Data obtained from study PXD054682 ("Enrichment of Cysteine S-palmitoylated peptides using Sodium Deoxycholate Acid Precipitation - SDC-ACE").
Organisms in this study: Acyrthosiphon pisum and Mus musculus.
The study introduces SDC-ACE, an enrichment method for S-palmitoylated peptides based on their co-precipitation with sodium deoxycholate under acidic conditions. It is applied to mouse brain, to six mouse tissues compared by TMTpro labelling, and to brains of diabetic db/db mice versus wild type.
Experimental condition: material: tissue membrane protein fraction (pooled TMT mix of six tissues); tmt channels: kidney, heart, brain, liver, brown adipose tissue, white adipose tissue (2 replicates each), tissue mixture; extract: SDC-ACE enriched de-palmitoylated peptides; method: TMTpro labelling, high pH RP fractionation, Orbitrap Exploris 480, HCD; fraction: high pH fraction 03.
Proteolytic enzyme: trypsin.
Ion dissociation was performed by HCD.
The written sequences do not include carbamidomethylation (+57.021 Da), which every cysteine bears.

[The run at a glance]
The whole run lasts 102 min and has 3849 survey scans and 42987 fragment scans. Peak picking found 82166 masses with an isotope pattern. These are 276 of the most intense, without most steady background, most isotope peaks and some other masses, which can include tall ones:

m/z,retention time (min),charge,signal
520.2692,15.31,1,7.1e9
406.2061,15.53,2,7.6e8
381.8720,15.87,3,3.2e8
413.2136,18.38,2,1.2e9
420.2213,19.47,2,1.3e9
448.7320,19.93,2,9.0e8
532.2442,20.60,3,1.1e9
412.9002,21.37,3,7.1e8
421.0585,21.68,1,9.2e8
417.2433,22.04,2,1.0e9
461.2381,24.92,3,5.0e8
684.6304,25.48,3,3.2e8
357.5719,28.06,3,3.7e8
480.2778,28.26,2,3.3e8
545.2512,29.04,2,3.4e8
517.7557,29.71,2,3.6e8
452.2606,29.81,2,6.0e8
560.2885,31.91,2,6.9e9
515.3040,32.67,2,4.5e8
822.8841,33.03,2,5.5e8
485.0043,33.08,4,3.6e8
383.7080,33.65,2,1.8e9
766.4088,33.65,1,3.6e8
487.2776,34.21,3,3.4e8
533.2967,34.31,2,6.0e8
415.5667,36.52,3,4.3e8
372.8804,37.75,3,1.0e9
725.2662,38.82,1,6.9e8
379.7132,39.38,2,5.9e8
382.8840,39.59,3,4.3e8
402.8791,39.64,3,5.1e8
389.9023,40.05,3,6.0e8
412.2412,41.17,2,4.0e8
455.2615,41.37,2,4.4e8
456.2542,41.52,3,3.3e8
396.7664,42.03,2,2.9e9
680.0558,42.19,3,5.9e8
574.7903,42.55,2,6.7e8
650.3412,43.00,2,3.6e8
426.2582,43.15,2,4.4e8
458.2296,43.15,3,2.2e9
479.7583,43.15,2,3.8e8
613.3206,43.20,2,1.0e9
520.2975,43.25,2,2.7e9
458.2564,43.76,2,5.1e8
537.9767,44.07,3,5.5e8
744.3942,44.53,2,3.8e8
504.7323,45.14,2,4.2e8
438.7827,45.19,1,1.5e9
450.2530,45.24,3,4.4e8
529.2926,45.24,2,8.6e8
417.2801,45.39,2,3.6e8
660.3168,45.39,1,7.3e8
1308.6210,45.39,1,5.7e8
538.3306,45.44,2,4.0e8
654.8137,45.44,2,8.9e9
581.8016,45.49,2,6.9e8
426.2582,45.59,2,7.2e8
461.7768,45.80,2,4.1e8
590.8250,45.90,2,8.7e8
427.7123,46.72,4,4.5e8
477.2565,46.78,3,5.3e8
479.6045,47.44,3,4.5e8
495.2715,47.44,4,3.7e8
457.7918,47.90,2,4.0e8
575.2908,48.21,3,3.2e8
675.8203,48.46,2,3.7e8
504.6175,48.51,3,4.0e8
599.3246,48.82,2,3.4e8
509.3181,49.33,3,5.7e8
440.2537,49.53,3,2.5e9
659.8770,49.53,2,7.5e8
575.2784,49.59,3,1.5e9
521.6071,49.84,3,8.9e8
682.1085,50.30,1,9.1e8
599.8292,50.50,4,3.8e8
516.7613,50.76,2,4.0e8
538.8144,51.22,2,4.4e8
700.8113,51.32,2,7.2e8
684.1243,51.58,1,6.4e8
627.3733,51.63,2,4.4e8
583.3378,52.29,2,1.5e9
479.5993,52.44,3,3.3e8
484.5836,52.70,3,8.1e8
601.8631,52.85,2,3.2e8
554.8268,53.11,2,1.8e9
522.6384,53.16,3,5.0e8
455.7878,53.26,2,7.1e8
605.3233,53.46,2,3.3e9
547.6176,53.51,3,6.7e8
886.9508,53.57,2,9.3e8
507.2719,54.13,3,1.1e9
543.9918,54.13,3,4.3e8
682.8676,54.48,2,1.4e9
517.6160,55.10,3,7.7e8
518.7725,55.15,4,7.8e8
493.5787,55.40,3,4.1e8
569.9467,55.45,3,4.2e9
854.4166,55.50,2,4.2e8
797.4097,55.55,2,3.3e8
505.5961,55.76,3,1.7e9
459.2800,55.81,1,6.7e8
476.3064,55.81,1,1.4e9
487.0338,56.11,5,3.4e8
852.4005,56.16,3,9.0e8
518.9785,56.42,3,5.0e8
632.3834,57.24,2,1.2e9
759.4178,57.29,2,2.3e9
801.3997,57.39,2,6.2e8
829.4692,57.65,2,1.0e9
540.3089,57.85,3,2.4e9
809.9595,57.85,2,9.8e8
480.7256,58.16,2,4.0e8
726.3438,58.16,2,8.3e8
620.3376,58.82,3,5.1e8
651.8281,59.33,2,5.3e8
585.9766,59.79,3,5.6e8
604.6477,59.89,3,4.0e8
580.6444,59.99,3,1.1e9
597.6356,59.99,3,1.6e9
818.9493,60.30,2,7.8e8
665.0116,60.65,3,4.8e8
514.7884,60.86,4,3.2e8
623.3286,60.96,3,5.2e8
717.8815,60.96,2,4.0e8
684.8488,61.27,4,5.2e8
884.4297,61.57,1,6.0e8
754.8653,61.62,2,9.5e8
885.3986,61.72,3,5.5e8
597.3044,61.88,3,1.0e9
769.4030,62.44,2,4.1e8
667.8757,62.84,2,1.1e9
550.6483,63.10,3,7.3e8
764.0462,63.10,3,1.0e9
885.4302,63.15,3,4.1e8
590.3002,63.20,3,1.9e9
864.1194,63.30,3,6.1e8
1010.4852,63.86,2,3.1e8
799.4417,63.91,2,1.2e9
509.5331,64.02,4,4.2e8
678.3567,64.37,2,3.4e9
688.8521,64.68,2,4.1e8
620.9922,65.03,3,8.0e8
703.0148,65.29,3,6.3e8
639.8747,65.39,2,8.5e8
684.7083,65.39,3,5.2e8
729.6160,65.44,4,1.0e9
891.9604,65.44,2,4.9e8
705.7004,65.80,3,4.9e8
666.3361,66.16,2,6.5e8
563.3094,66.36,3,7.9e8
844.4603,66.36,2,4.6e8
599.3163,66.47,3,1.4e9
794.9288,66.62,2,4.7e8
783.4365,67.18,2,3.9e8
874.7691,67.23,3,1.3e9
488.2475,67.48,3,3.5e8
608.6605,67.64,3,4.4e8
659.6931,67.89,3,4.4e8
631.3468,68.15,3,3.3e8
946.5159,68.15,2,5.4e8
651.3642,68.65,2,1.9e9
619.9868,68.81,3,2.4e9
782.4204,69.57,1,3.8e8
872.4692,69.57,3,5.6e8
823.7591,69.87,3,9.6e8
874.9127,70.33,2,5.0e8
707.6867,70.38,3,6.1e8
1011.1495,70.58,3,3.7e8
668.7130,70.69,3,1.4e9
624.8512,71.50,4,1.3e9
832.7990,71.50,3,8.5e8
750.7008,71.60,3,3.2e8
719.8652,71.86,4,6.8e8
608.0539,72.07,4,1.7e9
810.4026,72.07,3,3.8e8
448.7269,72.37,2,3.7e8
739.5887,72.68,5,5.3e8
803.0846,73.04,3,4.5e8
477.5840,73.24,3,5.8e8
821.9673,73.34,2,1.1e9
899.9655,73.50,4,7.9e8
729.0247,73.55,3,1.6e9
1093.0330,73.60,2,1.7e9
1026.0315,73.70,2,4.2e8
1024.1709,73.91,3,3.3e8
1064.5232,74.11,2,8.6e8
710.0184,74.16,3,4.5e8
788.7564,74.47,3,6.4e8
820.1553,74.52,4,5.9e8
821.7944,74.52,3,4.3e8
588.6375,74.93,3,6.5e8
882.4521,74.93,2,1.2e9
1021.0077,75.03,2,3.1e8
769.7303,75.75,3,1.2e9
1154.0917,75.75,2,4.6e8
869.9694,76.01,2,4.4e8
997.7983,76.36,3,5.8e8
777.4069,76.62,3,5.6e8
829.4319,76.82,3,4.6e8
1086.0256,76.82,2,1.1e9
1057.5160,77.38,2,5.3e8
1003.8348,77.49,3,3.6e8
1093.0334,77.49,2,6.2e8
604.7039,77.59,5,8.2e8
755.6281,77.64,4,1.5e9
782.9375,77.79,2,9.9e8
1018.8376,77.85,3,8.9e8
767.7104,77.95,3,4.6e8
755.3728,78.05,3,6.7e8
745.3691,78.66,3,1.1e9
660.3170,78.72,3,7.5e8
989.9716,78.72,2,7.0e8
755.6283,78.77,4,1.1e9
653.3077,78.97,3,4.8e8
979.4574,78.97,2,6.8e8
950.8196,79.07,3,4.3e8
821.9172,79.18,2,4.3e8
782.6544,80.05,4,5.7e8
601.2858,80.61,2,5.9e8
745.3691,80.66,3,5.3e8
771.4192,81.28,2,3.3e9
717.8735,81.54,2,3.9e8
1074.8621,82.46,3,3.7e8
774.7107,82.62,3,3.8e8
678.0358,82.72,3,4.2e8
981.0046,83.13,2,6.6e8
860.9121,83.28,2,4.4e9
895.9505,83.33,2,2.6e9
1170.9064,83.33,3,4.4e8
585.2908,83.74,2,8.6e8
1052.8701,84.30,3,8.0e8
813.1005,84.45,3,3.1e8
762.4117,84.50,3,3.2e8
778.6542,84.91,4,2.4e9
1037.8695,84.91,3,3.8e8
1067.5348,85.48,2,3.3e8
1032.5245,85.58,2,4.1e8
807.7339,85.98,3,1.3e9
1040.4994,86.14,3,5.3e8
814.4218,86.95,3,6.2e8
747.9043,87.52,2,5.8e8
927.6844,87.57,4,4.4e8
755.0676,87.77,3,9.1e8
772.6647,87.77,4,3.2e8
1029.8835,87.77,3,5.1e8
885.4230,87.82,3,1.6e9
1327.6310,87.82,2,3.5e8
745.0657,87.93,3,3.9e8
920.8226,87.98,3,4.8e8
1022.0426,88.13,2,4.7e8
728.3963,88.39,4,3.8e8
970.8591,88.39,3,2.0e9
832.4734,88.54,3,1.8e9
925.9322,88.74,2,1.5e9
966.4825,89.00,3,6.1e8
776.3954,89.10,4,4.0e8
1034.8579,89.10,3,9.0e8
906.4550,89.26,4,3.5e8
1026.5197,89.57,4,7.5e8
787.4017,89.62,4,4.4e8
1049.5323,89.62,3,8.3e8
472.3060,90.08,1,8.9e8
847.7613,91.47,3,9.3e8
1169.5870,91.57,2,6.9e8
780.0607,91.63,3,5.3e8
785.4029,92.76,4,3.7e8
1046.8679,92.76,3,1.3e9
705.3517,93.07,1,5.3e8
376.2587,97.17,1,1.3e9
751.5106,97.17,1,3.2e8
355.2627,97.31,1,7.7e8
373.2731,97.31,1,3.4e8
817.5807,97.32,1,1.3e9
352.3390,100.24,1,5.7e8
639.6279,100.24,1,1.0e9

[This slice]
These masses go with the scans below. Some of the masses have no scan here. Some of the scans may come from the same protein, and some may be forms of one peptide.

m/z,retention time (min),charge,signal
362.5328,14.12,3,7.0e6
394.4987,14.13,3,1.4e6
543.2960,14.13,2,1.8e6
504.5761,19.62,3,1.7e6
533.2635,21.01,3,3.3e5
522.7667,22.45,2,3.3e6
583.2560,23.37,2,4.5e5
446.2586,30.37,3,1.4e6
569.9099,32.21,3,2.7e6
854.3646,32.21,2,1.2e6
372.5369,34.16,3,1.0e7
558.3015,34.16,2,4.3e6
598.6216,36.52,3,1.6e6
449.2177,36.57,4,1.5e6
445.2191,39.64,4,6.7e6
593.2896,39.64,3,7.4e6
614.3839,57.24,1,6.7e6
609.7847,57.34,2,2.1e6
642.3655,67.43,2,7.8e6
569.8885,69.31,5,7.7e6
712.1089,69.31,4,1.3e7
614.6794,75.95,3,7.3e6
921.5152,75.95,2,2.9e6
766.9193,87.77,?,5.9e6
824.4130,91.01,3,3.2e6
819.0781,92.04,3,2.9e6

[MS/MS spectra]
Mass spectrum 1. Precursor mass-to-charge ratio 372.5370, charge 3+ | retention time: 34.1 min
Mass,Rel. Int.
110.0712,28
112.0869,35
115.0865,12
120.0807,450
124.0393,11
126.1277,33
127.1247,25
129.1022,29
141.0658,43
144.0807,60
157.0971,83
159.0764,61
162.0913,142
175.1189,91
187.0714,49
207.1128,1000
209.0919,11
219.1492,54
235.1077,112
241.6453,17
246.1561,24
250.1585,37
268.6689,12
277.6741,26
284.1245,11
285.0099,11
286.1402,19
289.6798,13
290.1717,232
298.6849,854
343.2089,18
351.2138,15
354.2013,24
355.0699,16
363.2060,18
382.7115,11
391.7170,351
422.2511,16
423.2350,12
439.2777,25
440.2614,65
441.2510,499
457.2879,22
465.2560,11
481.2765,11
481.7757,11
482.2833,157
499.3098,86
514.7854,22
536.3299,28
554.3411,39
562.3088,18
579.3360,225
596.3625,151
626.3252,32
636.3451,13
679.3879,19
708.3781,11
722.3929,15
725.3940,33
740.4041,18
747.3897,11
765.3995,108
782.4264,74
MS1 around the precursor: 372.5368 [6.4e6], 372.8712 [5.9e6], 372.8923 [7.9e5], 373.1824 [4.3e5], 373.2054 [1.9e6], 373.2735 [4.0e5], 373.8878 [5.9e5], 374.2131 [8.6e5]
Assigned peaks:
112.09	imm. R-NH3
120.08	imm. F
129.10	VG-CO internal
157.10	VG internal
159.08	GE-CO internal
175.12	y1
187.07	GE internal
207.11	a2
235.11	b2
241.65	y4-NH3++
246.16	y2
250.16	y4++
284.12	GEP internal
286.14	VGE internal
290.17	y5-NH3++
298.68	y5++
351.21	PPR internal
354.20	y6-H2O++
363.21	y6++
382.71	y7-H2O++
391.72	y7++
422.25	PPRA internal
441.25	y8++
482.28	y4-NH3
499.31	y4
514.79	y9++
579.34	y5-NH3
596.36	y5
708.38	y6-NH3
765.40	y7-NH3
782.43	y7
Candidate peptides: {"SFVGEPPRAR": "99%"}

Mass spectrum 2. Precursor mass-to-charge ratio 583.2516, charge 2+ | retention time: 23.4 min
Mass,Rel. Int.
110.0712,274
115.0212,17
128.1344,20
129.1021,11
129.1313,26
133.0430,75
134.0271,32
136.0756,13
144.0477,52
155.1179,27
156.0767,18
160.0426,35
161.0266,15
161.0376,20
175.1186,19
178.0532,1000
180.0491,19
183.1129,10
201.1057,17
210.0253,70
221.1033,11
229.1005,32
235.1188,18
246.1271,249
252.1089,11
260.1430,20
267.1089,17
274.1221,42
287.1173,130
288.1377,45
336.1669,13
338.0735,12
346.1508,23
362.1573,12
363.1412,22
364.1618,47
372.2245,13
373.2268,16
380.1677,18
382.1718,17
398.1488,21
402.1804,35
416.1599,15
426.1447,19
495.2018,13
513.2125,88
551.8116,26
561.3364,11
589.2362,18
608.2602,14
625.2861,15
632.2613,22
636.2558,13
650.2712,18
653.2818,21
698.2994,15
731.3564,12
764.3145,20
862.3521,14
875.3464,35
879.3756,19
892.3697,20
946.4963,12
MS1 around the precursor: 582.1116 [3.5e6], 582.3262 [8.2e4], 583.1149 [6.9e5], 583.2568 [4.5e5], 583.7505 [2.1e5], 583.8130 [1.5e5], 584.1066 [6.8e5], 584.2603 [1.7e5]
Assigned peaks:
110.07	imm. H
133.04	a1
246.13	a2
274.12	b2
287.12	y2
346.15	HPE-H2O internal
364.16	HPE internal
380.17	QNH internal
398.15	y3-H2O
402.18	b3
416.16	y3
495.20	y4-H2O
513.21	y4
625.29	a5
632.26	y5-H2O
636.26	b5-NH3
650.27	y5
653.28	b5
764.31	y6
862.35	b7-NH3
875.35	y7-NH3
879.38	b7
892.37	y7
Candidate peptides: {"CLQNHPEHM": "90%"}

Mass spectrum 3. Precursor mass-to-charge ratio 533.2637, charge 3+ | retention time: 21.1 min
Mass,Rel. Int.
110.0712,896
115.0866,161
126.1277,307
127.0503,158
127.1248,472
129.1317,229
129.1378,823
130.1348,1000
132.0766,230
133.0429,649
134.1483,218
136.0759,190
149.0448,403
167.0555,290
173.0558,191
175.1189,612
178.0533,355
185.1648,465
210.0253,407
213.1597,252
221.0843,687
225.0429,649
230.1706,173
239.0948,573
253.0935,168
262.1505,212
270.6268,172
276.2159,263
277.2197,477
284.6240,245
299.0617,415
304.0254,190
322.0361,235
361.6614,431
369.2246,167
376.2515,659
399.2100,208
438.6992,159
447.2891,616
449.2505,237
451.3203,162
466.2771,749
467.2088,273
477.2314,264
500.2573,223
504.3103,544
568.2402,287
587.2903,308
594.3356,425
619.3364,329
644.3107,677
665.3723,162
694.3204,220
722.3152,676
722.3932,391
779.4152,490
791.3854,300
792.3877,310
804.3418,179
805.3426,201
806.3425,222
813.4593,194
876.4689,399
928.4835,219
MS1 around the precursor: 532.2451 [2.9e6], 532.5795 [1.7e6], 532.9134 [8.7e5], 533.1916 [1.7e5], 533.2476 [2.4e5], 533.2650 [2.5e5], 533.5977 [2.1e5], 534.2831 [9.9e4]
Assigned peaks:
110.07	imm. H
133.04	imm. C(cam)
175.12	y1
284.62	b5++
361.66	b7++
369.22	y3
438.70	b9++
449.25	y4-NH3
466.28	y4
467.21	b10++
568.24	b5
594.34	y6
665.37	y7
694.32	a7
722.32	b7
722.39	y8
779.42	y9
876.47	y10
Candidate peptides: {"HRGGCPGPGGAGAPPPR": "99%"}

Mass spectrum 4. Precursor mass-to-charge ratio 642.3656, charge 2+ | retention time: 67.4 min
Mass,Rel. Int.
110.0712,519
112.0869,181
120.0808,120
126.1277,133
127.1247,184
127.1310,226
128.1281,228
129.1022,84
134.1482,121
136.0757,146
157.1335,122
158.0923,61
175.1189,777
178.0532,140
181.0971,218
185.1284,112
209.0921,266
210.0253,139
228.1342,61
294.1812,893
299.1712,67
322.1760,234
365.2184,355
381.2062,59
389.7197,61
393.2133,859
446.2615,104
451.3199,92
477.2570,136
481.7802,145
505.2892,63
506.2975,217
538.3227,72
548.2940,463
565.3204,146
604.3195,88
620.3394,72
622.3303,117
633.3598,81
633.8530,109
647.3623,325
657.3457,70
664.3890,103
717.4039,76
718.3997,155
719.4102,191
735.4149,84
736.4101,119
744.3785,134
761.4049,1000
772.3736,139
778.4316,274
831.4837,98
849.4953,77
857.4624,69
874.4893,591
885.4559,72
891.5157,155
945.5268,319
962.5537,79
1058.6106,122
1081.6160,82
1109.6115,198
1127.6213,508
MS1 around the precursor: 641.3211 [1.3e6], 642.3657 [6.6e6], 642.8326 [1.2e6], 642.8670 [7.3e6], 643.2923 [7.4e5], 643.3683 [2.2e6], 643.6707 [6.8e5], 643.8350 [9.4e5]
Assigned peaks:
112.09	imm. R-NH3
136.08	imm. Y
157.13	LA-CO internal
158.09	y1-NH3
175.12	y1
181.10	a2
185.13	LA internal
209.09	b2
228.13	LN internal
294.18	a3
299.17	ALN internal
322.18	b3
365.22	a4
381.21	y6-NH3++
389.72	y6++
393.21	b4
446.26	y7++
477.26	y3-NH3
481.78	y8++
506.30	b5
538.32	y9++
548.29	y4-NH3
565.32	y4
620.34	b6
633.36	precursor-H2O++
633.85	precursor-NH3++
647.36	y5-NH3
664.39	y5
719.41	b7
761.40	y6-NH3
778.43	y6
874.49	y7-NH3
891.52	y7
945.53	y8-NH3
962.55	y8
1058.61	y9-NH3
1081.62	a10
1109.61	b10
Candidate peptides: {"[-17.0265]-QPLALNVAYRR": "99%"}

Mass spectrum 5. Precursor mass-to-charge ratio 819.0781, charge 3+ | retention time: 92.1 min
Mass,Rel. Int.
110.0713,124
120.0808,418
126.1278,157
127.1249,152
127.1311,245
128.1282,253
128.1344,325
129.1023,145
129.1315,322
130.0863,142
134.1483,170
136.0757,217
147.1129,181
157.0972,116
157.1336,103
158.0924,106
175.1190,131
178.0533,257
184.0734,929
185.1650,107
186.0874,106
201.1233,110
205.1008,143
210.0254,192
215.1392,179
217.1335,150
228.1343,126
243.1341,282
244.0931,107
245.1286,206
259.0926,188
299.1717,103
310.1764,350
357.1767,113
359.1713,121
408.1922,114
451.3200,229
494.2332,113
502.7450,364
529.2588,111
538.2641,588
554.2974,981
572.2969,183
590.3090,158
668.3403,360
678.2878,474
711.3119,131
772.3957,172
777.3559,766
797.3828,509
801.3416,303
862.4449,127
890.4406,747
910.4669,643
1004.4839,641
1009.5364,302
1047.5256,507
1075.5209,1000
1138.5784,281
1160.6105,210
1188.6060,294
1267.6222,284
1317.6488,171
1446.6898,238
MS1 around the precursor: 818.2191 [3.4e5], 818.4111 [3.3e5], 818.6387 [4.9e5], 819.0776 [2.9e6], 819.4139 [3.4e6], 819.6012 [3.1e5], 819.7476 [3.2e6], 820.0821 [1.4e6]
Assigned peaks:
120.08	imm. F
129.10	y1-H2O
130.09	y1-NH3
136.08	imm. Y
147.11	y1
158.09	NA-CO internal
186.09	NA internal
205.10	a2
215.14	LE-CO internal
217.13	PF-CO internal
228.13	LN internal
243.13	LE internal
244.09	EN internal
245.13	PF internal
259.09	EE internal
299.17	LNA internal
310.18	y2
357.18	IEN internal
359.17	NPF internal
408.19	PFY internal
494.23	b9-NH3++
502.75	b9++
529.26	b10-H2O++
538.26	b10++
554.30	y4
668.34	y5
678.29	b6
777.36	b7
797.38	y6
862.44	a8
890.44	b8
910.47	y7
1004.48	b9
1009.54	y8
1047.53	a10
1075.52	b10
1138.58	y9
1160.61	a11
1188.61	b11
1267.62	y10
1317.65	b12
1446.69	b13
Candidate peptides: {"TMSRSDVLNALEEVIENPFYK": "99%"}

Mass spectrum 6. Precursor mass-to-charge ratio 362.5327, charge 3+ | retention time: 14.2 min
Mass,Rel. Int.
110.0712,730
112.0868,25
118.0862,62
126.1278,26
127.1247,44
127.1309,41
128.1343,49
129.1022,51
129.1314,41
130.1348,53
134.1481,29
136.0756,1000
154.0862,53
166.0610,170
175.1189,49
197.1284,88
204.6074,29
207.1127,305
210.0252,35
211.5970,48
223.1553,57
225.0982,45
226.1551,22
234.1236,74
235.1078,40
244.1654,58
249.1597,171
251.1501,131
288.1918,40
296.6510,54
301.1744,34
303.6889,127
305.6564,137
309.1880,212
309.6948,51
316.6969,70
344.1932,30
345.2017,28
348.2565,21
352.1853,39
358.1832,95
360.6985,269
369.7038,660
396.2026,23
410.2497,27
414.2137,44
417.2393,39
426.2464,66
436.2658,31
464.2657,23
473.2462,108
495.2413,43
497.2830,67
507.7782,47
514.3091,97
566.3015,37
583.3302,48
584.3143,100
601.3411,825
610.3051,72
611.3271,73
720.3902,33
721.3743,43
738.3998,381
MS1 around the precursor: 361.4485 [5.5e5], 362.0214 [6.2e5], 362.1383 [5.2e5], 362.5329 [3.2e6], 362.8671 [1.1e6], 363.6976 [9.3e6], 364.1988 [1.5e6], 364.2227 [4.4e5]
Assigned peaks:
110.07	imm. H
112.09	imm. R-NH3
129.10	y1-H2O
136.08	imm. Y
207.11	a2
223.16	IH-CO internal
225.10	HS internal
226.16	y2-H2O
234.12	b4-H2O++
235.11	b2
244.17	y2
251.15	IH internal
301.17	y5++
358.18	SNR internal
360.70	y6-H2O++
369.70	y6++
414.21	YIH internal
417.24	y7-H2O++
426.25	y7++
495.24	HSNR internal
497.28	y4-NH3
507.78	y8++
514.31	y4
583.33	y5-H2O
584.31	y5-NH3
601.34	y5
720.39	y6-H2O
721.37	y6-NH3
738.40	y6
Candidate peptides: {"AYIHSNRPK": "99%"}

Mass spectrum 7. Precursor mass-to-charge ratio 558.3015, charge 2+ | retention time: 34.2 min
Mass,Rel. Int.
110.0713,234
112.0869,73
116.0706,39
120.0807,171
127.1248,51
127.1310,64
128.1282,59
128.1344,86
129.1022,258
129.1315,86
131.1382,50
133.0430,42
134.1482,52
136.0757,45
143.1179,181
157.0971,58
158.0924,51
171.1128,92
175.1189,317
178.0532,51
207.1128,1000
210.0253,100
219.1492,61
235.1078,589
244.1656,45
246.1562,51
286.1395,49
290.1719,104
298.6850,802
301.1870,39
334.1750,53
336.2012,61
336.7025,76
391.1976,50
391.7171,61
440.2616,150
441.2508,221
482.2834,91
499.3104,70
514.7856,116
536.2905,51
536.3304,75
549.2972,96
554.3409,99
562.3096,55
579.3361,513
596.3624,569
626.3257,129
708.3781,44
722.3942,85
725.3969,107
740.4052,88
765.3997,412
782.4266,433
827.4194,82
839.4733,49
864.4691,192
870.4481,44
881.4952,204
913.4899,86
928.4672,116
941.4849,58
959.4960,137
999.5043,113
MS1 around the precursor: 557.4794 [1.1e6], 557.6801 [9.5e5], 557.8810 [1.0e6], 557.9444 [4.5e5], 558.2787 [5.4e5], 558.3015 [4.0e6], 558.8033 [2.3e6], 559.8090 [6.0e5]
Same neutral mass as scan 1, at another charge and at about the same time. Recurring here: scan 1's y2, y4, y5, y5++, y7, y7++, y8++ and y9++.
Assigned peaks:
112.09	imm. R-NH3
120.08	imm. F
129.10	VG-CO internal
157.10	VG internal
158.09	y1-NH3
175.12	y1
207.11	a2
235.11	b2
246.16	y2
286.14	VGE internal
290.17	y5-NH3++
298.69	y5++
334.18	b3
391.20	b4
391.72	y7++
441.25	y8++
482.28	y4-NH3
499.31	y4
514.79	y9++
549.30	precursor-H2O++
579.34	y5-NH3
596.36	y5
708.38	y6-NH3
765.40	y7-NH3
782.43	y7
864.47	y8-NH3
870.45	b8
881.50	y8
913.49	a9
941.48	b9
Candidate peptides: {"SFVGEPPRAR": "99%"}

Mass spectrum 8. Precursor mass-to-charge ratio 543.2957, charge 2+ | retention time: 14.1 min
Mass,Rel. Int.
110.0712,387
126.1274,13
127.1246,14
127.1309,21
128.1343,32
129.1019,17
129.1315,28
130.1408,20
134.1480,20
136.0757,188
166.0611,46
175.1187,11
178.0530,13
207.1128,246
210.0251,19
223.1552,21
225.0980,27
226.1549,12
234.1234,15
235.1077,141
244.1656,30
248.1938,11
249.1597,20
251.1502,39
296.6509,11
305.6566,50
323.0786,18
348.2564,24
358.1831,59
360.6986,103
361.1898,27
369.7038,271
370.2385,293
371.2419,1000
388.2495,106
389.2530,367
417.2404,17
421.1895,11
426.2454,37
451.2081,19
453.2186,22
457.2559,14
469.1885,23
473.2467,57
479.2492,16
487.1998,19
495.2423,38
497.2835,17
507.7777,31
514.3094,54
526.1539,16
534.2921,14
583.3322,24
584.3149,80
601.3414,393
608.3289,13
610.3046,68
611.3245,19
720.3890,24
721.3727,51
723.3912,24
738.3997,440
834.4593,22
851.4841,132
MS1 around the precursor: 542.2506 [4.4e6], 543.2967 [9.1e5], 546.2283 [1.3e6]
The same neutral mass as scan 6, in a different charge state and at about the same time. The peaks in common include scan 6's b2, y2, y4, y5, y6, y6++, y7++ and y8++.
Assigned peaks:
110.07	imm. H
129.10	y1-H2O
136.08	imm. Y
207.11	a2
223.16	IH-CO internal
225.10	HS internal
226.15	y2-H2O
234.12	b4-H2O++
235.11	b2
244.17	y2
251.15	IH internal
358.18	SNR internal
360.70	y6-H2O++
361.19	y6-NH3++
369.70	y6++
417.24	y7-H2O++
426.25	y7++
495.24	HSNR internal
497.28	y4-NH3
507.78	y8++
514.31	y4
534.29	precursor-H2O++
583.33	y5-H2O
584.31	y5-NH3
601.34	y5
720.39	y6-H2O
721.37	y6-NH3
738.40	y6
834.46	y7-NH3
851.48	y7
Candidate peptides: {"AYIHSNRPK": "99%"}

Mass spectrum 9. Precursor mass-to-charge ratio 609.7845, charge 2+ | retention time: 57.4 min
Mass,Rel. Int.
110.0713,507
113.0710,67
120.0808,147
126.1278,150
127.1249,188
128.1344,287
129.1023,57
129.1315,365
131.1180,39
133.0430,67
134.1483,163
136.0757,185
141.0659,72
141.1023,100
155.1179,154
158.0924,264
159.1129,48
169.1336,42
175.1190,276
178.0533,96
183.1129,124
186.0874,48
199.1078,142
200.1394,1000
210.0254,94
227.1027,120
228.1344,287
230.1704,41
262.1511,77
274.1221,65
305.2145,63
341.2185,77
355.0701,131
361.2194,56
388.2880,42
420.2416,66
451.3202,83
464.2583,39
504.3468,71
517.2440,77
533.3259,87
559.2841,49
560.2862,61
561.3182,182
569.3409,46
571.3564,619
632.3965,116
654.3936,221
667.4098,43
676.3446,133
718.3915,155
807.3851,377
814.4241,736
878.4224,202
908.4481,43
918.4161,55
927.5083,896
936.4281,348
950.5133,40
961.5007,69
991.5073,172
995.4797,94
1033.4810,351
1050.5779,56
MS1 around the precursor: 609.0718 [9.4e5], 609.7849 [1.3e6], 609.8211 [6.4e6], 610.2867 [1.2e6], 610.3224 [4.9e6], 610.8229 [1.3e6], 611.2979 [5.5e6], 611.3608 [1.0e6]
Assigned peaks:
133.04	imm. C(cam)
158.09	a2
175.12	y1
186.09	b2
517.24	y8++
561.32	y4
676.34	y5
807.39	y6
918.42	y7-H2O
936.43	y7
1033.48	y8
Candidate peptides: {"NAPEMDCLIR": "99%"}
Probably co-isolated: NILCM[+15.9949]PIVSR [z=2] - b2 228.13, y2 262.15, b3 341.22, y3 361.22, y5 571.36, y6 718.39, y7 878.42, y8 991.51

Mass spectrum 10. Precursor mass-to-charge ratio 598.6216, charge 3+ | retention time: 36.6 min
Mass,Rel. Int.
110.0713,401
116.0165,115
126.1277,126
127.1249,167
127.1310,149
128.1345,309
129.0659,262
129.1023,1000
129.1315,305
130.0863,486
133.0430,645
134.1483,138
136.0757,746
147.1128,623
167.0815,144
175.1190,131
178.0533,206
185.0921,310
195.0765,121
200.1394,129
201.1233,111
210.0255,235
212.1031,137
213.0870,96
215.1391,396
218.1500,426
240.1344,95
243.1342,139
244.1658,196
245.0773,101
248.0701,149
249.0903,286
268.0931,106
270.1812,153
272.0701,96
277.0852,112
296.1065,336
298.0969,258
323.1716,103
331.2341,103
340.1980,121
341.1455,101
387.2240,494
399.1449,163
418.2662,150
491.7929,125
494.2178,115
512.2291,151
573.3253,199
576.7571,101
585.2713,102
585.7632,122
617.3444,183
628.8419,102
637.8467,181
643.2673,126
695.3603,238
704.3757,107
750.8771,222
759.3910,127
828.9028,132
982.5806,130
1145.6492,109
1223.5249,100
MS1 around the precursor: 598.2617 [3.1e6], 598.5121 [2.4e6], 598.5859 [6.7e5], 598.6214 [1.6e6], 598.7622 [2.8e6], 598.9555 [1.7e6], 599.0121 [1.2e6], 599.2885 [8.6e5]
Assigned peaks:
110.07	imm. H
129.10	y1-H2O
130.09	y1-NH3
136.08	imm. Y
147.11	y1
200.14	y2-H2O
201.12	y2-NH3
213.09	b2-CH4SO
218.15	y2
249.09	a2
277.09	b2
331.23	y3
341.15	b3-CH4SO
418.27	y4
491.79	y9++
573.33	y10++
576.76	b9++
628.84	y11-H2O++
637.85	y11++
695.36	y12++
750.88	y13-NH3++
759.39	y13++
982.58	y9
1145.65	y10
Candidate peptides: {"M[+15.9949]EQDEYALRSHSLAK": "99%"}

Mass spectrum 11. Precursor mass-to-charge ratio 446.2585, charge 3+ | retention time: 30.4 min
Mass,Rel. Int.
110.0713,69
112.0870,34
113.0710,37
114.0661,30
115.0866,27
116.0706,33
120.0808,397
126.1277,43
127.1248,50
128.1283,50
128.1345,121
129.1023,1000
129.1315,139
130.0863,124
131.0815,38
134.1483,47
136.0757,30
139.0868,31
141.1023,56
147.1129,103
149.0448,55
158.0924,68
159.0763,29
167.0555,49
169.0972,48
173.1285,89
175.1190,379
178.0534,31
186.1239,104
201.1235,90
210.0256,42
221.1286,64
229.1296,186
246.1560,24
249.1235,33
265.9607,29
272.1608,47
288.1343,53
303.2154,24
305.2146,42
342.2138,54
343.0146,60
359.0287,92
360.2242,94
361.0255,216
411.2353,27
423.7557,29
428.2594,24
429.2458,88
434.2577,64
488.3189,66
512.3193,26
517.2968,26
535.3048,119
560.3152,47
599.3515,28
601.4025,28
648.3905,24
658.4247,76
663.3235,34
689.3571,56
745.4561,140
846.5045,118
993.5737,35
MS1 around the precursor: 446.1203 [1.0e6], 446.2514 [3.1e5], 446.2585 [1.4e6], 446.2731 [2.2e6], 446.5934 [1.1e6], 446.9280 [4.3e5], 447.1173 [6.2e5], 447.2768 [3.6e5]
Assigned peaks:
113.07	b3-H2O++
120.08	imm. F
129.10	y1-H2O
130.09	y1-NH3
147.11	y1
169.10	b2-NH3
186.12	b2
342.21	y4-H2O
360.22	y4
423.76	y9++
488.32	y5
601.40	y6
658.42	y7
745.46	y8
846.50	y9
993.57	y10
Candidate peptides: {"GKGTFTSGLKGGVK": "99%"}

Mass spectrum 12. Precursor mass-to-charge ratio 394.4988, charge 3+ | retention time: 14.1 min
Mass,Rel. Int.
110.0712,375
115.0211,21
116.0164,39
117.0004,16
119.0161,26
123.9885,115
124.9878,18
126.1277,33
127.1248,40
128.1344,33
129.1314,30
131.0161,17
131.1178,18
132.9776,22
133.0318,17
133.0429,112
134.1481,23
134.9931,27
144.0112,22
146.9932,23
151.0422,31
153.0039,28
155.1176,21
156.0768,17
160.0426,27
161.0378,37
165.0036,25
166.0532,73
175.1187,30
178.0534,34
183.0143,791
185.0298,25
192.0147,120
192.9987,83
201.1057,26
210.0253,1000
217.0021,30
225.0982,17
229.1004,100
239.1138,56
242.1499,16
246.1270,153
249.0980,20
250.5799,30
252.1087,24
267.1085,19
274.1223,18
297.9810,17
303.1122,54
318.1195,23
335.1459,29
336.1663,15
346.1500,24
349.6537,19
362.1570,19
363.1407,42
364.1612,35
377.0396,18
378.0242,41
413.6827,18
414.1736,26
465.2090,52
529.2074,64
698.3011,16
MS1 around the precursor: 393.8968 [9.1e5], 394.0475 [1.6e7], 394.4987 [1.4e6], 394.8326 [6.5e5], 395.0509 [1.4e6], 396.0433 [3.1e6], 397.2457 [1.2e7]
Compared with scan 2, the neutral mass is about 15.99 Da heavier. Shared peaks include scan 2's b2. Shifted by that mass: that scan's y2 to 303.11, y4 to 529.21.
Assigned peaks:
110.07	imm. H
133.04	a1
166.05	y1
239.11	y2-CH4SO
246.13	a2
274.12	b2
303.11	y2
465.21	y4-CH4SO
529.21	y4
Candidate peptides: {"CLQNHPEHM[+15.9949]": "95%"}

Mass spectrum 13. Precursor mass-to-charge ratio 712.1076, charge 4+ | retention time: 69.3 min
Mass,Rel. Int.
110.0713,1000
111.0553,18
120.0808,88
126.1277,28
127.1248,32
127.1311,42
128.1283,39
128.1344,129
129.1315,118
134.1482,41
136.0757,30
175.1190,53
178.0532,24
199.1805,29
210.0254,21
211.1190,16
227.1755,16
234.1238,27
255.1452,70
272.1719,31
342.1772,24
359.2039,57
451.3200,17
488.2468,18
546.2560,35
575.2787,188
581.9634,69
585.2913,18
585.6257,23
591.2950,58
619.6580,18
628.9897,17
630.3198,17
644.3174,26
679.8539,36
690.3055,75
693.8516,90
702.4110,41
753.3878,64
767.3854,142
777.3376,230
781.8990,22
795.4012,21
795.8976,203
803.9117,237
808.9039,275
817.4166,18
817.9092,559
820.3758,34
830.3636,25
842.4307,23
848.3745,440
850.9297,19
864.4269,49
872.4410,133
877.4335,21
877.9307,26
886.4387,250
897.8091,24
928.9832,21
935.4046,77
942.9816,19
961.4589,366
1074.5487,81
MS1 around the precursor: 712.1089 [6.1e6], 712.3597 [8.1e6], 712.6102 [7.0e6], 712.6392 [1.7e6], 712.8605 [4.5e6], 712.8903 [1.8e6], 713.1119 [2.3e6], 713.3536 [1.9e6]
Assigned peaks:
110.07	imm. H
120.08	imm. F
175.12	y1
199.18	LL-CO internal
227.18	LL internal
234.12	a2
255.15	y2-NH3
272.17	y2
342.18	y3-NH3
359.20	y3
488.25	y4
546.26	b8++
575.28	y5
591.30	b14+++
628.99	b15+++
644.32	b10++
690.31	y6
693.85	b11++
767.39	b12++
777.34	y7
808.90	b13-H2O++
817.91	b13++
820.38	b6
830.36	y8-H2O
848.37	y8
877.43	b14-H2O++
877.93	b14-NH3++
886.44	b14++
935.40	b7
942.98	b15++
961.46	y9
1074.55	y10
Candidate peptides: {"NFLRCEDRPVVFTHLLASDSESPR": "99%"}

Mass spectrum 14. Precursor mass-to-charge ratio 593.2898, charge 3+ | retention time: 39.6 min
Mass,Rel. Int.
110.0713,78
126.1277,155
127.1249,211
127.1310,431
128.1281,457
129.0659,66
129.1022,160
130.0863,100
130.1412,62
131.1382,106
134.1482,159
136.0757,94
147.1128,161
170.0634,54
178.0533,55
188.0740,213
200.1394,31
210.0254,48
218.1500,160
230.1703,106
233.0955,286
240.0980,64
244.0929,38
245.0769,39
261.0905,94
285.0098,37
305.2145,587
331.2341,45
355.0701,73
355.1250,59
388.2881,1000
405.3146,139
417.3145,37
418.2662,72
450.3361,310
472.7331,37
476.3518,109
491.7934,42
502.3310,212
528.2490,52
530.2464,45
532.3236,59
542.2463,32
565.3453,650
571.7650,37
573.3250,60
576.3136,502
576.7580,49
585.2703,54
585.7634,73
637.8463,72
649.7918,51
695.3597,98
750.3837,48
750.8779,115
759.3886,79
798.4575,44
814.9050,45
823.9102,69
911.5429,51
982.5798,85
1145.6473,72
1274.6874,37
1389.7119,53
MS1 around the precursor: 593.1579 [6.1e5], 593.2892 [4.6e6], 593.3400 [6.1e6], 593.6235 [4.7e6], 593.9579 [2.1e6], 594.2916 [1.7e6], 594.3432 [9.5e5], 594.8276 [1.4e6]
Compared with scan 10, the neutral mass is about 16.00 Da lighter. The peaks in common include scan 10's y4, y9, y9++, y10, y10++, y11++, y12++ and y13++. Moved by the same mass: that scan's b2 to 261.09.
Assigned peaks:
110.07	imm. H
129.10	y1-H2O
130.09	y1-NH3
136.08	imm. Y
147.11	y1
200.14	y2-H2O
218.15	y2
233.10	a2
261.09	b2
331.23	y3
418.27	y4
491.79	y9++
573.33	y10++
637.85	y11++
695.36	y12++
750.38	y13-H2O++
750.88	y13-NH3++
759.39	y13++
798.46	y7
814.91	y14-H2O++
823.91	y14++
911.54	y8
982.58	y9
1145.65	y10
1274.69	y11
1389.71	y12
Candidate peptides: {"MEQDEYALRSHSLAK": "99%"}

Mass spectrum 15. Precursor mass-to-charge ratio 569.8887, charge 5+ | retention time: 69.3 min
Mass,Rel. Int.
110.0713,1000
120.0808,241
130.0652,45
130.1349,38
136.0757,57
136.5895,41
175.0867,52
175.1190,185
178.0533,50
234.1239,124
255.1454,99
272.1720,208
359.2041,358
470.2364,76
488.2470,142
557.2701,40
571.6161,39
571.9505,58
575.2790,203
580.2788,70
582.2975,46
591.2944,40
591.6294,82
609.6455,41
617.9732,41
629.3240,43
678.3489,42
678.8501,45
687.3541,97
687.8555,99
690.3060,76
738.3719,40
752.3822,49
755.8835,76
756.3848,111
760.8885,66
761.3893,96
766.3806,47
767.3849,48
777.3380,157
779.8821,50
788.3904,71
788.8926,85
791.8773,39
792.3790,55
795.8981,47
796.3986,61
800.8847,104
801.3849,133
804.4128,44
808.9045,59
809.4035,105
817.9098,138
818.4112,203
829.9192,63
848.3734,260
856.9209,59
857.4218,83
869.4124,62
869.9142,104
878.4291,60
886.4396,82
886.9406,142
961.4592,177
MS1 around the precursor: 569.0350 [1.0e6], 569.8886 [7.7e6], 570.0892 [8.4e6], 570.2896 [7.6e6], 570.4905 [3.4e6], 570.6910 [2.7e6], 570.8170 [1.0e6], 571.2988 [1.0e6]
The same neutral mass as scan 13, at another charge and at about the same time. Shared peaks include scan 13's y2, y3, y4, y5, y6, y7, y8 and y9.
Assigned peaks:
110.07	imm. H
120.08	imm. F
136.59	y2++
175.12	y1
234.12	a2
255.15	y2-NH3
272.17	y2
359.20	y3
470.24	y4-H2O
488.25	y4
557.27	y5-H2O
575.28	y5
591.29	b14+++
591.63	b14+++ M+1
690.31	y6
767.38	b12++
777.34	y7
808.90	b13-H2O++
809.40	b13-NH3++
817.91	b13++
818.41	b13++ M+1
848.37	y8
886.44	b14++
886.94	b14++ M+1
961.46	y9
Candidate peptides: {"NFLRCEDRPVVFTHLLASDSESPR": "99%"}

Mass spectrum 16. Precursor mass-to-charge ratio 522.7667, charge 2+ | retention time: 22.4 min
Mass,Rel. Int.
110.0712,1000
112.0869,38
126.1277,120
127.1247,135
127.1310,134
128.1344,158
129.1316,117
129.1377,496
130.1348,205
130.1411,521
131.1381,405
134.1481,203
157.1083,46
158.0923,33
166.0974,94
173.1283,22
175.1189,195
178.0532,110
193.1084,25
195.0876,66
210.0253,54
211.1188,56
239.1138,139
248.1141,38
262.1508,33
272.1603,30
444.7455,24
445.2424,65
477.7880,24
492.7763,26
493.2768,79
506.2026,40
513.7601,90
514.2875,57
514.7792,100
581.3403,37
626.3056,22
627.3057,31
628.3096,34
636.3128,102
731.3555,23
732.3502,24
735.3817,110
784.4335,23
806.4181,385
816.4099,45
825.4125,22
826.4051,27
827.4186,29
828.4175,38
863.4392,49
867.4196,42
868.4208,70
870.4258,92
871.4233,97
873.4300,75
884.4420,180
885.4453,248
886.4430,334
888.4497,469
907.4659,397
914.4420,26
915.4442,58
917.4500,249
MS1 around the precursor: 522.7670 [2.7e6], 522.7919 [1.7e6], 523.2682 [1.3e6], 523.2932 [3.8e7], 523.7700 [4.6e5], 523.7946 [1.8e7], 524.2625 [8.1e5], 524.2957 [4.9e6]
Assigned peaks:
110.07	imm. H
112.09	imm. R-NH3
157.11	y1-H2O
158.09	y1-NH3
175.12	y1
211.12	a2
239.11	b2
262.15	y2
272.16	TAV internal
506.20	y4-NH3
513.76	precursor-H2O++
636.31	y5
735.38	y6
806.42	y7
907.47	y8
Candidate peptides: {"HTAVICTSR": "99%"}

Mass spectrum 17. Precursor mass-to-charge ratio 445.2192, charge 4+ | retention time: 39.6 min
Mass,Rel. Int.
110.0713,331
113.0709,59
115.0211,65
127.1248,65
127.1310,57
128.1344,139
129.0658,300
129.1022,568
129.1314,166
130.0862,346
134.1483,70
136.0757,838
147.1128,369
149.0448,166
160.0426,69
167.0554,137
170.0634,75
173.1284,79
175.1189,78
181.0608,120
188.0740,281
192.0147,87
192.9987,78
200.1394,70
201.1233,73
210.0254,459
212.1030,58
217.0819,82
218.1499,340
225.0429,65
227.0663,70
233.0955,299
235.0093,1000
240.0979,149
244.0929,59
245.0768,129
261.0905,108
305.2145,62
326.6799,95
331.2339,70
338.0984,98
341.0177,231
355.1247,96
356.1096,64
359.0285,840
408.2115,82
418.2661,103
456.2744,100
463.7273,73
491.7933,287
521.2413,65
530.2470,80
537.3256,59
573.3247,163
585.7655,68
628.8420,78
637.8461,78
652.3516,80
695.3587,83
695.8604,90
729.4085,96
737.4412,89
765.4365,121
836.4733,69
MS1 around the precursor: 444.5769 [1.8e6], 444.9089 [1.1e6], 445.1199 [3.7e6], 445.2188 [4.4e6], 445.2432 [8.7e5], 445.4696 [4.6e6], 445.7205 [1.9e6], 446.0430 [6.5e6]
Same neutral mass as scan 14, in a different charge state and at about the same time. The peaks in common include that scan's y1, y2, y3, y4, y9++, y10++, y11++ and y12++.
Assigned peaks:
110.07	imm. H
129.10	y1-H2O
130.09	y1-NH3
136.08	imm. Y
147.11	y1
200.14	y2-H2O
201.12	y2-NH3
218.15	y2
233.10	a2
261.09	b2
331.23	y3
418.27	y4
456.27	y8++
491.79	y9++
573.32	y10++
628.84	y11-H2O++
637.85	y11++
695.36	y12++
695.86	y12++ M+1
Candidate peptides: {"MEQDEYALRSHSLAK": "99%"}

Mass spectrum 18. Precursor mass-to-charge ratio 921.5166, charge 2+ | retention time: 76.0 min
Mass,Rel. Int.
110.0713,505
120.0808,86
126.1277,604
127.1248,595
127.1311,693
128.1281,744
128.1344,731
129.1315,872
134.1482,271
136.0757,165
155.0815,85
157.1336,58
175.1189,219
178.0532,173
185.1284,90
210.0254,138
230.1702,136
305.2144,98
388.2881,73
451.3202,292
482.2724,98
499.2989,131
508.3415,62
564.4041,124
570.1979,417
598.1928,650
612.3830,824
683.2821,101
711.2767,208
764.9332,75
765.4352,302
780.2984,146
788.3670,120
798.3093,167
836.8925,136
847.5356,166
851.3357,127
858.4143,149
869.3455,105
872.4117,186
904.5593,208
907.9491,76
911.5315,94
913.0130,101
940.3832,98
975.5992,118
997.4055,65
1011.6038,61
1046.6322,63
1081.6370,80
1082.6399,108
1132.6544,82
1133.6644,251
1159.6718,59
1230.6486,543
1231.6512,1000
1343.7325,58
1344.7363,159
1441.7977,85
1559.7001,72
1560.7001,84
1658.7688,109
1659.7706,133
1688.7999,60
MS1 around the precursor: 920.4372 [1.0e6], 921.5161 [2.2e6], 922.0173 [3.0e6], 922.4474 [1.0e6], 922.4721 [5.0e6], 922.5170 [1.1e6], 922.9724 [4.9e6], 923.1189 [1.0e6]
Assigned peaks:
136.08	imm. Y
157.13	a2
175.12	y1
185.13	b2
482.27	y5-NH3
499.30	y5
612.38	y6
764.93	y15++
911.53	y9
1081.64	y11
1082.64	y11 M+1
1230.65	b12
1343.73	b13
Candidate peptides: {"LAEAGYRAVAIDLPGLGR": "90%"}

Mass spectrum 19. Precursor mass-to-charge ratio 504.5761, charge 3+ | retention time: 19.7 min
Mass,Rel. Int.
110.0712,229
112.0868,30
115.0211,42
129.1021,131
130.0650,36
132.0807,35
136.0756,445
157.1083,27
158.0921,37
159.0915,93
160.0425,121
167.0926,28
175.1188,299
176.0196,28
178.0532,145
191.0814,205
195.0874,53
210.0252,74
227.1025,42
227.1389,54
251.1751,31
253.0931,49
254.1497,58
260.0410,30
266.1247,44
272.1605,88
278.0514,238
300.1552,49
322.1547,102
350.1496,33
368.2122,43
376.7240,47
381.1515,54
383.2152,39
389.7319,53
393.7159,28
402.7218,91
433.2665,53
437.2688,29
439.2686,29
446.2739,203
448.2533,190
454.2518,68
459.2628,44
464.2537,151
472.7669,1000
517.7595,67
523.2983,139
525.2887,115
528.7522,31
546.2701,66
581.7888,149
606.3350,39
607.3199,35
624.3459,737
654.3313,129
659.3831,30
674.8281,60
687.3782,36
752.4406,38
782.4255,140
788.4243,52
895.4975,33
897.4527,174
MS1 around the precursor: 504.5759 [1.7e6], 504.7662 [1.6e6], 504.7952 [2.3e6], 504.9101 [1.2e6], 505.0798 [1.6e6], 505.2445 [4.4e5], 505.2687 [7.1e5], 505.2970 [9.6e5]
Assigned peaks:
110.07	imm. H
112.09	imm. R-NH3
136.08	imm. Y
157.11	y1-H2O
158.09	y1-NH3
159.09	imm. W
175.12	y1
266.12	AGH internal
322.15	a2
350.15	b2
381.15	AGHD internal
383.22	y3
454.25	y4
517.76	y9++
525.29	y5
546.27	y10++
581.79	y11++
654.33	y6
674.83	y12++
782.43	y7
897.45	y8
Candidate peptides: {"YWAGHDKEAAAHR": "99%"}

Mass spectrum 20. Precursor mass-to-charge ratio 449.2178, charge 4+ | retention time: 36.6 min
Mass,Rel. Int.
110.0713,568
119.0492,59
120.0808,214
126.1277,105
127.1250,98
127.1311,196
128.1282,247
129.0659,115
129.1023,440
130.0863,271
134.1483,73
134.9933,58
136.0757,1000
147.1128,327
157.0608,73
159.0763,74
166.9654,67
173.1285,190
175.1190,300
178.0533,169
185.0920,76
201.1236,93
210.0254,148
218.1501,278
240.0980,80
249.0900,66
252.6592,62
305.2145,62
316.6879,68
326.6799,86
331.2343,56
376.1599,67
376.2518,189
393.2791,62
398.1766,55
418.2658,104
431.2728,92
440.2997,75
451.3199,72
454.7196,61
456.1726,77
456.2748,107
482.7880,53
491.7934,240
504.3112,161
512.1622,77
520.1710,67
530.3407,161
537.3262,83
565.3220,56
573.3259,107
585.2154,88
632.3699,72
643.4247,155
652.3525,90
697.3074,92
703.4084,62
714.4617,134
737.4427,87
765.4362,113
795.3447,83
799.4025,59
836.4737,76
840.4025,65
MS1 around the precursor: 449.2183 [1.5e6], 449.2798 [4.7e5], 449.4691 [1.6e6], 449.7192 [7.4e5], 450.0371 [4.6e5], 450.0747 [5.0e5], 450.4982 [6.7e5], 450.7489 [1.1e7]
The same neutral mass as scan 10, at another charge and at about the same time. The peaks in common include that scan's y1, y2, y3, y4, y9++ and y10++.
Assigned peaks:
110.07	imm. H
129.10	y1-H2O
130.09	y1-NH3
136.08	imm. Y
147.11	y1
201.12	y2-NH3
218.15	y2
249.09	a2
331.23	y3
418.27	y4
456.17	b4-CH4SO
456.27	y8++
482.79	y9-H2O++
491.79	y9++
520.17	b4
573.33	y10++
585.22	b5-CH4SO
Candidate peptides: {"M[+15.9949]EQDEYALRSHSLAK": "99%"}

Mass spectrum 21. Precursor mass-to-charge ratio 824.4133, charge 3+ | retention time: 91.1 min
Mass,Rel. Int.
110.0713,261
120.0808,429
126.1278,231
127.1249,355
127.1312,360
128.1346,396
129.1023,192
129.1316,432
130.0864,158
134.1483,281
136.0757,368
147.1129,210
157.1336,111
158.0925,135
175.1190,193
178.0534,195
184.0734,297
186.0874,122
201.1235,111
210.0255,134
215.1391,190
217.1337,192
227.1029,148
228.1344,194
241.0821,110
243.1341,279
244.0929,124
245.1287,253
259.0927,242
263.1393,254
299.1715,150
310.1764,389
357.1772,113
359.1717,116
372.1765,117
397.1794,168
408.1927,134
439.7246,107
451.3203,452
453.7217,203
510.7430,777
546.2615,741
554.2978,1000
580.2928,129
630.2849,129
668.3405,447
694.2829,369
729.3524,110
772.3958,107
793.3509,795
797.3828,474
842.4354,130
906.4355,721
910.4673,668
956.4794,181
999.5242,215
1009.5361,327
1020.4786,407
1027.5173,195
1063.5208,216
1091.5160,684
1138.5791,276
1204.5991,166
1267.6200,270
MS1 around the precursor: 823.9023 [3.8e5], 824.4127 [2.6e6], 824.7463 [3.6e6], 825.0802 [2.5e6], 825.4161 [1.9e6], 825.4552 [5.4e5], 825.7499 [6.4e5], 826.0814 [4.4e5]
Against scan 5, this peptide measures about 16.01 Da heavier. Shared peaks include scan 5's y2, y4, y5, y6, y7, y8, y9 and y10. Moved by the same mass, divided by the ion's charge: scan 5's b6 to 694.28, b7 to 793.35, b8 to 906.44, b9 to 1020.48, b9++ to 510.74.
Assigned peaks:
120.08	imm. F
129.10	y1-H2O
130.09	y1-NH3
136.08	imm. Y
147.11	y1
158.09	NA-CO internal
186.09	NA internal
215.14	LE-CO internal
217.13	PF-CO internal
228.13	LN internal
241.08	EE-H2O internal
243.13	LE internal
244.09	EN internal
245.13	PF internal
259.09	EE internal
299.17	LNA internal
310.18	y2
357.18	IEN internal
359.17	NPF internal
372.18	LEE internal
397.18	b7++
408.19	PFY internal
453.72	b8++
510.74	b9++
546.26	b10++
554.30	y4
630.28	b6-CH4SO
668.34	y5
694.28	b6
729.35	b7-CH4SO
793.35	b7
797.38	y6
842.44	b8-CH4SO
906.44	b8
910.47	y7
956.48	b9-CH4SO
1009.54	y8
1020.48	b9
1027.52	b10-CH4SO
1063.52	a10
1091.52	b10
1138.58	y9
1204.60	b11
1267.62	y10
Candidate peptides: {"TM[+15.9949]SRSDVLNALEEVIENPFYK": "99%"}

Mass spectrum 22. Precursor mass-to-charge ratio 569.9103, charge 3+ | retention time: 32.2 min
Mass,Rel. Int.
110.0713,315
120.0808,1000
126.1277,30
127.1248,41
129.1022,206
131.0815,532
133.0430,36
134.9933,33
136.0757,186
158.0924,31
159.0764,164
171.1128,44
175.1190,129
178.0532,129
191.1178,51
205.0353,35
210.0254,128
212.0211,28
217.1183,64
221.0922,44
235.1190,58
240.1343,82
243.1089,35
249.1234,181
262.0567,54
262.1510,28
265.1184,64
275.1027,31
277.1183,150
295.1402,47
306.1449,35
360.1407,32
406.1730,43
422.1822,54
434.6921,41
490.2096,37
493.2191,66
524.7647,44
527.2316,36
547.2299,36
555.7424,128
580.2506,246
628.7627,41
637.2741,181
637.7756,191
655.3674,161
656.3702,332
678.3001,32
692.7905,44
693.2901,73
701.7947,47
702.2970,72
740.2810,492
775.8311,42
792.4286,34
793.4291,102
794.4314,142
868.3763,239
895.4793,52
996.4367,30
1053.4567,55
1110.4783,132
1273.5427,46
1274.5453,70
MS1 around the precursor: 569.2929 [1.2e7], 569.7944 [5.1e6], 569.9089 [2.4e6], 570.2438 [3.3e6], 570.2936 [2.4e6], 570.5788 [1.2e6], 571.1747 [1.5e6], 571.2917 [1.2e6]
Assigned peaks:
120.08	imm. F
131.08	a2
133.04	imm. C(cam)
136.08	imm. Y
158.09	y1-NH3
159.08	b2
175.12	y1
221.09	YG internal
243.11	GGQ internal
249.12	FE-CO internal
262.15	y2
277.12	FE internal
306.14	b3
406.17	YGGQ internal
422.18	y3
434.69	y7++
490.21	y8-NH3++
493.22	y4
527.23	y9++
547.23	y10-NH3++
555.74	y10++
580.25	y5
628.76	y11-NH3++
637.27	y11++
637.78	y11++ M+1
692.79	y12-H2O++
693.29	y12-H2O++ M+1
701.79	y12++
702.30	y12++ M+1
740.28	y6
868.38	y7
996.44	y8
1053.46	y9
1110.48	y10
1273.54	y11
1274.55	y11 M+1
Candidate peptides: {"SAFEYGGQKCSACSR": "99%"}

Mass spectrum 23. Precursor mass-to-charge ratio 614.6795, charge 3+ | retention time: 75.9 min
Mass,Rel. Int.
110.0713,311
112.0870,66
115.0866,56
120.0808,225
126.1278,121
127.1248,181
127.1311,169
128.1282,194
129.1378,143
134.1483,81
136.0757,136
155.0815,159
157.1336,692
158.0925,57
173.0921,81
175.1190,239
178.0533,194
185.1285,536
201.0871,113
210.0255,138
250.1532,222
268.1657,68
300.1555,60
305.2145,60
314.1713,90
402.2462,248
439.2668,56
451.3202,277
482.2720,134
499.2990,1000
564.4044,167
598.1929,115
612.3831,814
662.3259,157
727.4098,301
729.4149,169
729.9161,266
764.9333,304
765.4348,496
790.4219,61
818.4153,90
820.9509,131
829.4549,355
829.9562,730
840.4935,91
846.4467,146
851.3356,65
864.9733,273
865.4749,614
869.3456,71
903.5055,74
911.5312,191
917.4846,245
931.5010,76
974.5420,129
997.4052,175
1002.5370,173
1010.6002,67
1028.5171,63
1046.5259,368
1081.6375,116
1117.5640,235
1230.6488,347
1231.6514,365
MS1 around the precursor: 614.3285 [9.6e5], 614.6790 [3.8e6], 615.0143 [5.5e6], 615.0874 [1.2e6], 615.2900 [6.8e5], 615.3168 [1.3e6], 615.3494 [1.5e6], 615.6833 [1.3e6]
The same neutral mass as scan 18, in a different charge state and at about the same time. Shared peaks include that scan's b2, b12, y1, y5, y6, y9, y11 and y15++.
Assigned peaks:
112.09	imm. R-NH3
136.08	imm. Y
155.08	PG internal
157.13	a2
158.09	y1-NH3
173.09	AE-CO internal
175.12	y1
185.13	b2
201.09	AE internal
250.15	y5++
268.17	LPG internal
300.16	AID internal
314.17	b3
402.25	y4
482.27	y5-NH3
499.30	y5
612.38	y6
727.41	y7
729.41	y14++
729.92	y14++ M+1
764.93	y15++
765.43	y15++ M+1
829.45	y16++
840.49	y8
864.97	y17++
903.51	a9
911.53	y9
931.50	b9
974.54	a10
1002.54	b10
1010.60	y10
1081.64	y11
1230.65	b12
1231.65	b12 M+1
Candidate peptides: {"LAEAGYRAVAIDLPGLGR": "99%"}

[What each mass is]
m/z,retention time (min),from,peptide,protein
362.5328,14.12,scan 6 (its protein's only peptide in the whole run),AYIHSNRPK,Odr4 (rests on one peptide)
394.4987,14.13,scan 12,CLQNHPEHM[+15.9949],Gpd1
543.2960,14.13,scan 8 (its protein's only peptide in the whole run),AYIHSNRPK,Odr4 (rests on one peptide)
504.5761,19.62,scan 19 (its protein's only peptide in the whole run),YWAGHDKEAAAHR,Cntn1 (rests on one peptide)
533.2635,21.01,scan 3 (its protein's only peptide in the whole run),HRGGCPGPGGAGAPPPR,Cds1 (rests on one peptide)
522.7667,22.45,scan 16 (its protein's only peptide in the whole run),HTAVICTSR,Trappc8 (rests on one peptide)
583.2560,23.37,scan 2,CLQNHPEHM,Gpd1
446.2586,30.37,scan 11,GKGTFTSGLKGGVK,Sucla2
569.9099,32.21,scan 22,SAFEYGGQKCSACSR,Aldh4a1
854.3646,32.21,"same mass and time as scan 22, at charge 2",SAFEYGGQKCSACSR,Aldh4a1
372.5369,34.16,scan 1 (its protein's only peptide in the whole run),SFVGEPPRAR,Icam5 (rests on one peptide)
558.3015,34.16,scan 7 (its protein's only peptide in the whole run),SFVGEPPRAR,Icam5 (rests on one peptide)
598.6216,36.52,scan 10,M[+15.9949]EQDEYALRSHSLAK,Hadhb
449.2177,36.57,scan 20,M[+15.9949]EQDEYALRSHSLAK,Hadhb
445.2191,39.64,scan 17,MEQDEYALRSHSLAK,Hadhb
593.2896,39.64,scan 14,MEQDEYALRSHSLAK,Hadhb
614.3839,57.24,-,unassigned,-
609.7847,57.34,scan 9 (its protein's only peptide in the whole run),NAPEMDCLIR,Tasor (rests on one peptide)
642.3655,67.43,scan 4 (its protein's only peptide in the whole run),[-17.0265]-QPLALNVAYRR,Ilf2 (rests on one peptide)
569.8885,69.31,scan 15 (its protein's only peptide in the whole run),NFLRCEDRPVVFTHLLASDSESPR,UPF0598 protein C8orf82 homolog (Q8VE95) (rests on one peptide)
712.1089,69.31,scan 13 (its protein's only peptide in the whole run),NFLRCEDRPVVFTHLLASDSESPR,UPF0598 protein C8orf82 homolog (Q8VE95) (rests on one peptide)
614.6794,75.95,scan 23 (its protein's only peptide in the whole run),LAEAGYRAVAIDLPGLGR,Abhd14b (rests on one peptide)
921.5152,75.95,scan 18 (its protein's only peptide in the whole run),LAEAGYRAVAIDLPGLGR,Abhd14b (rests on one peptide)
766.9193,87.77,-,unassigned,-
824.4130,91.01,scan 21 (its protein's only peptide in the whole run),TM[+15.9949]SRSDVLNALEEVIENPFYK,Ugt2b37 (rests on one peptide)
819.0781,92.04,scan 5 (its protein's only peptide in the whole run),TMSRSDVLNALEEVIENPFYK,Ugt2b37 (rests on one peptide)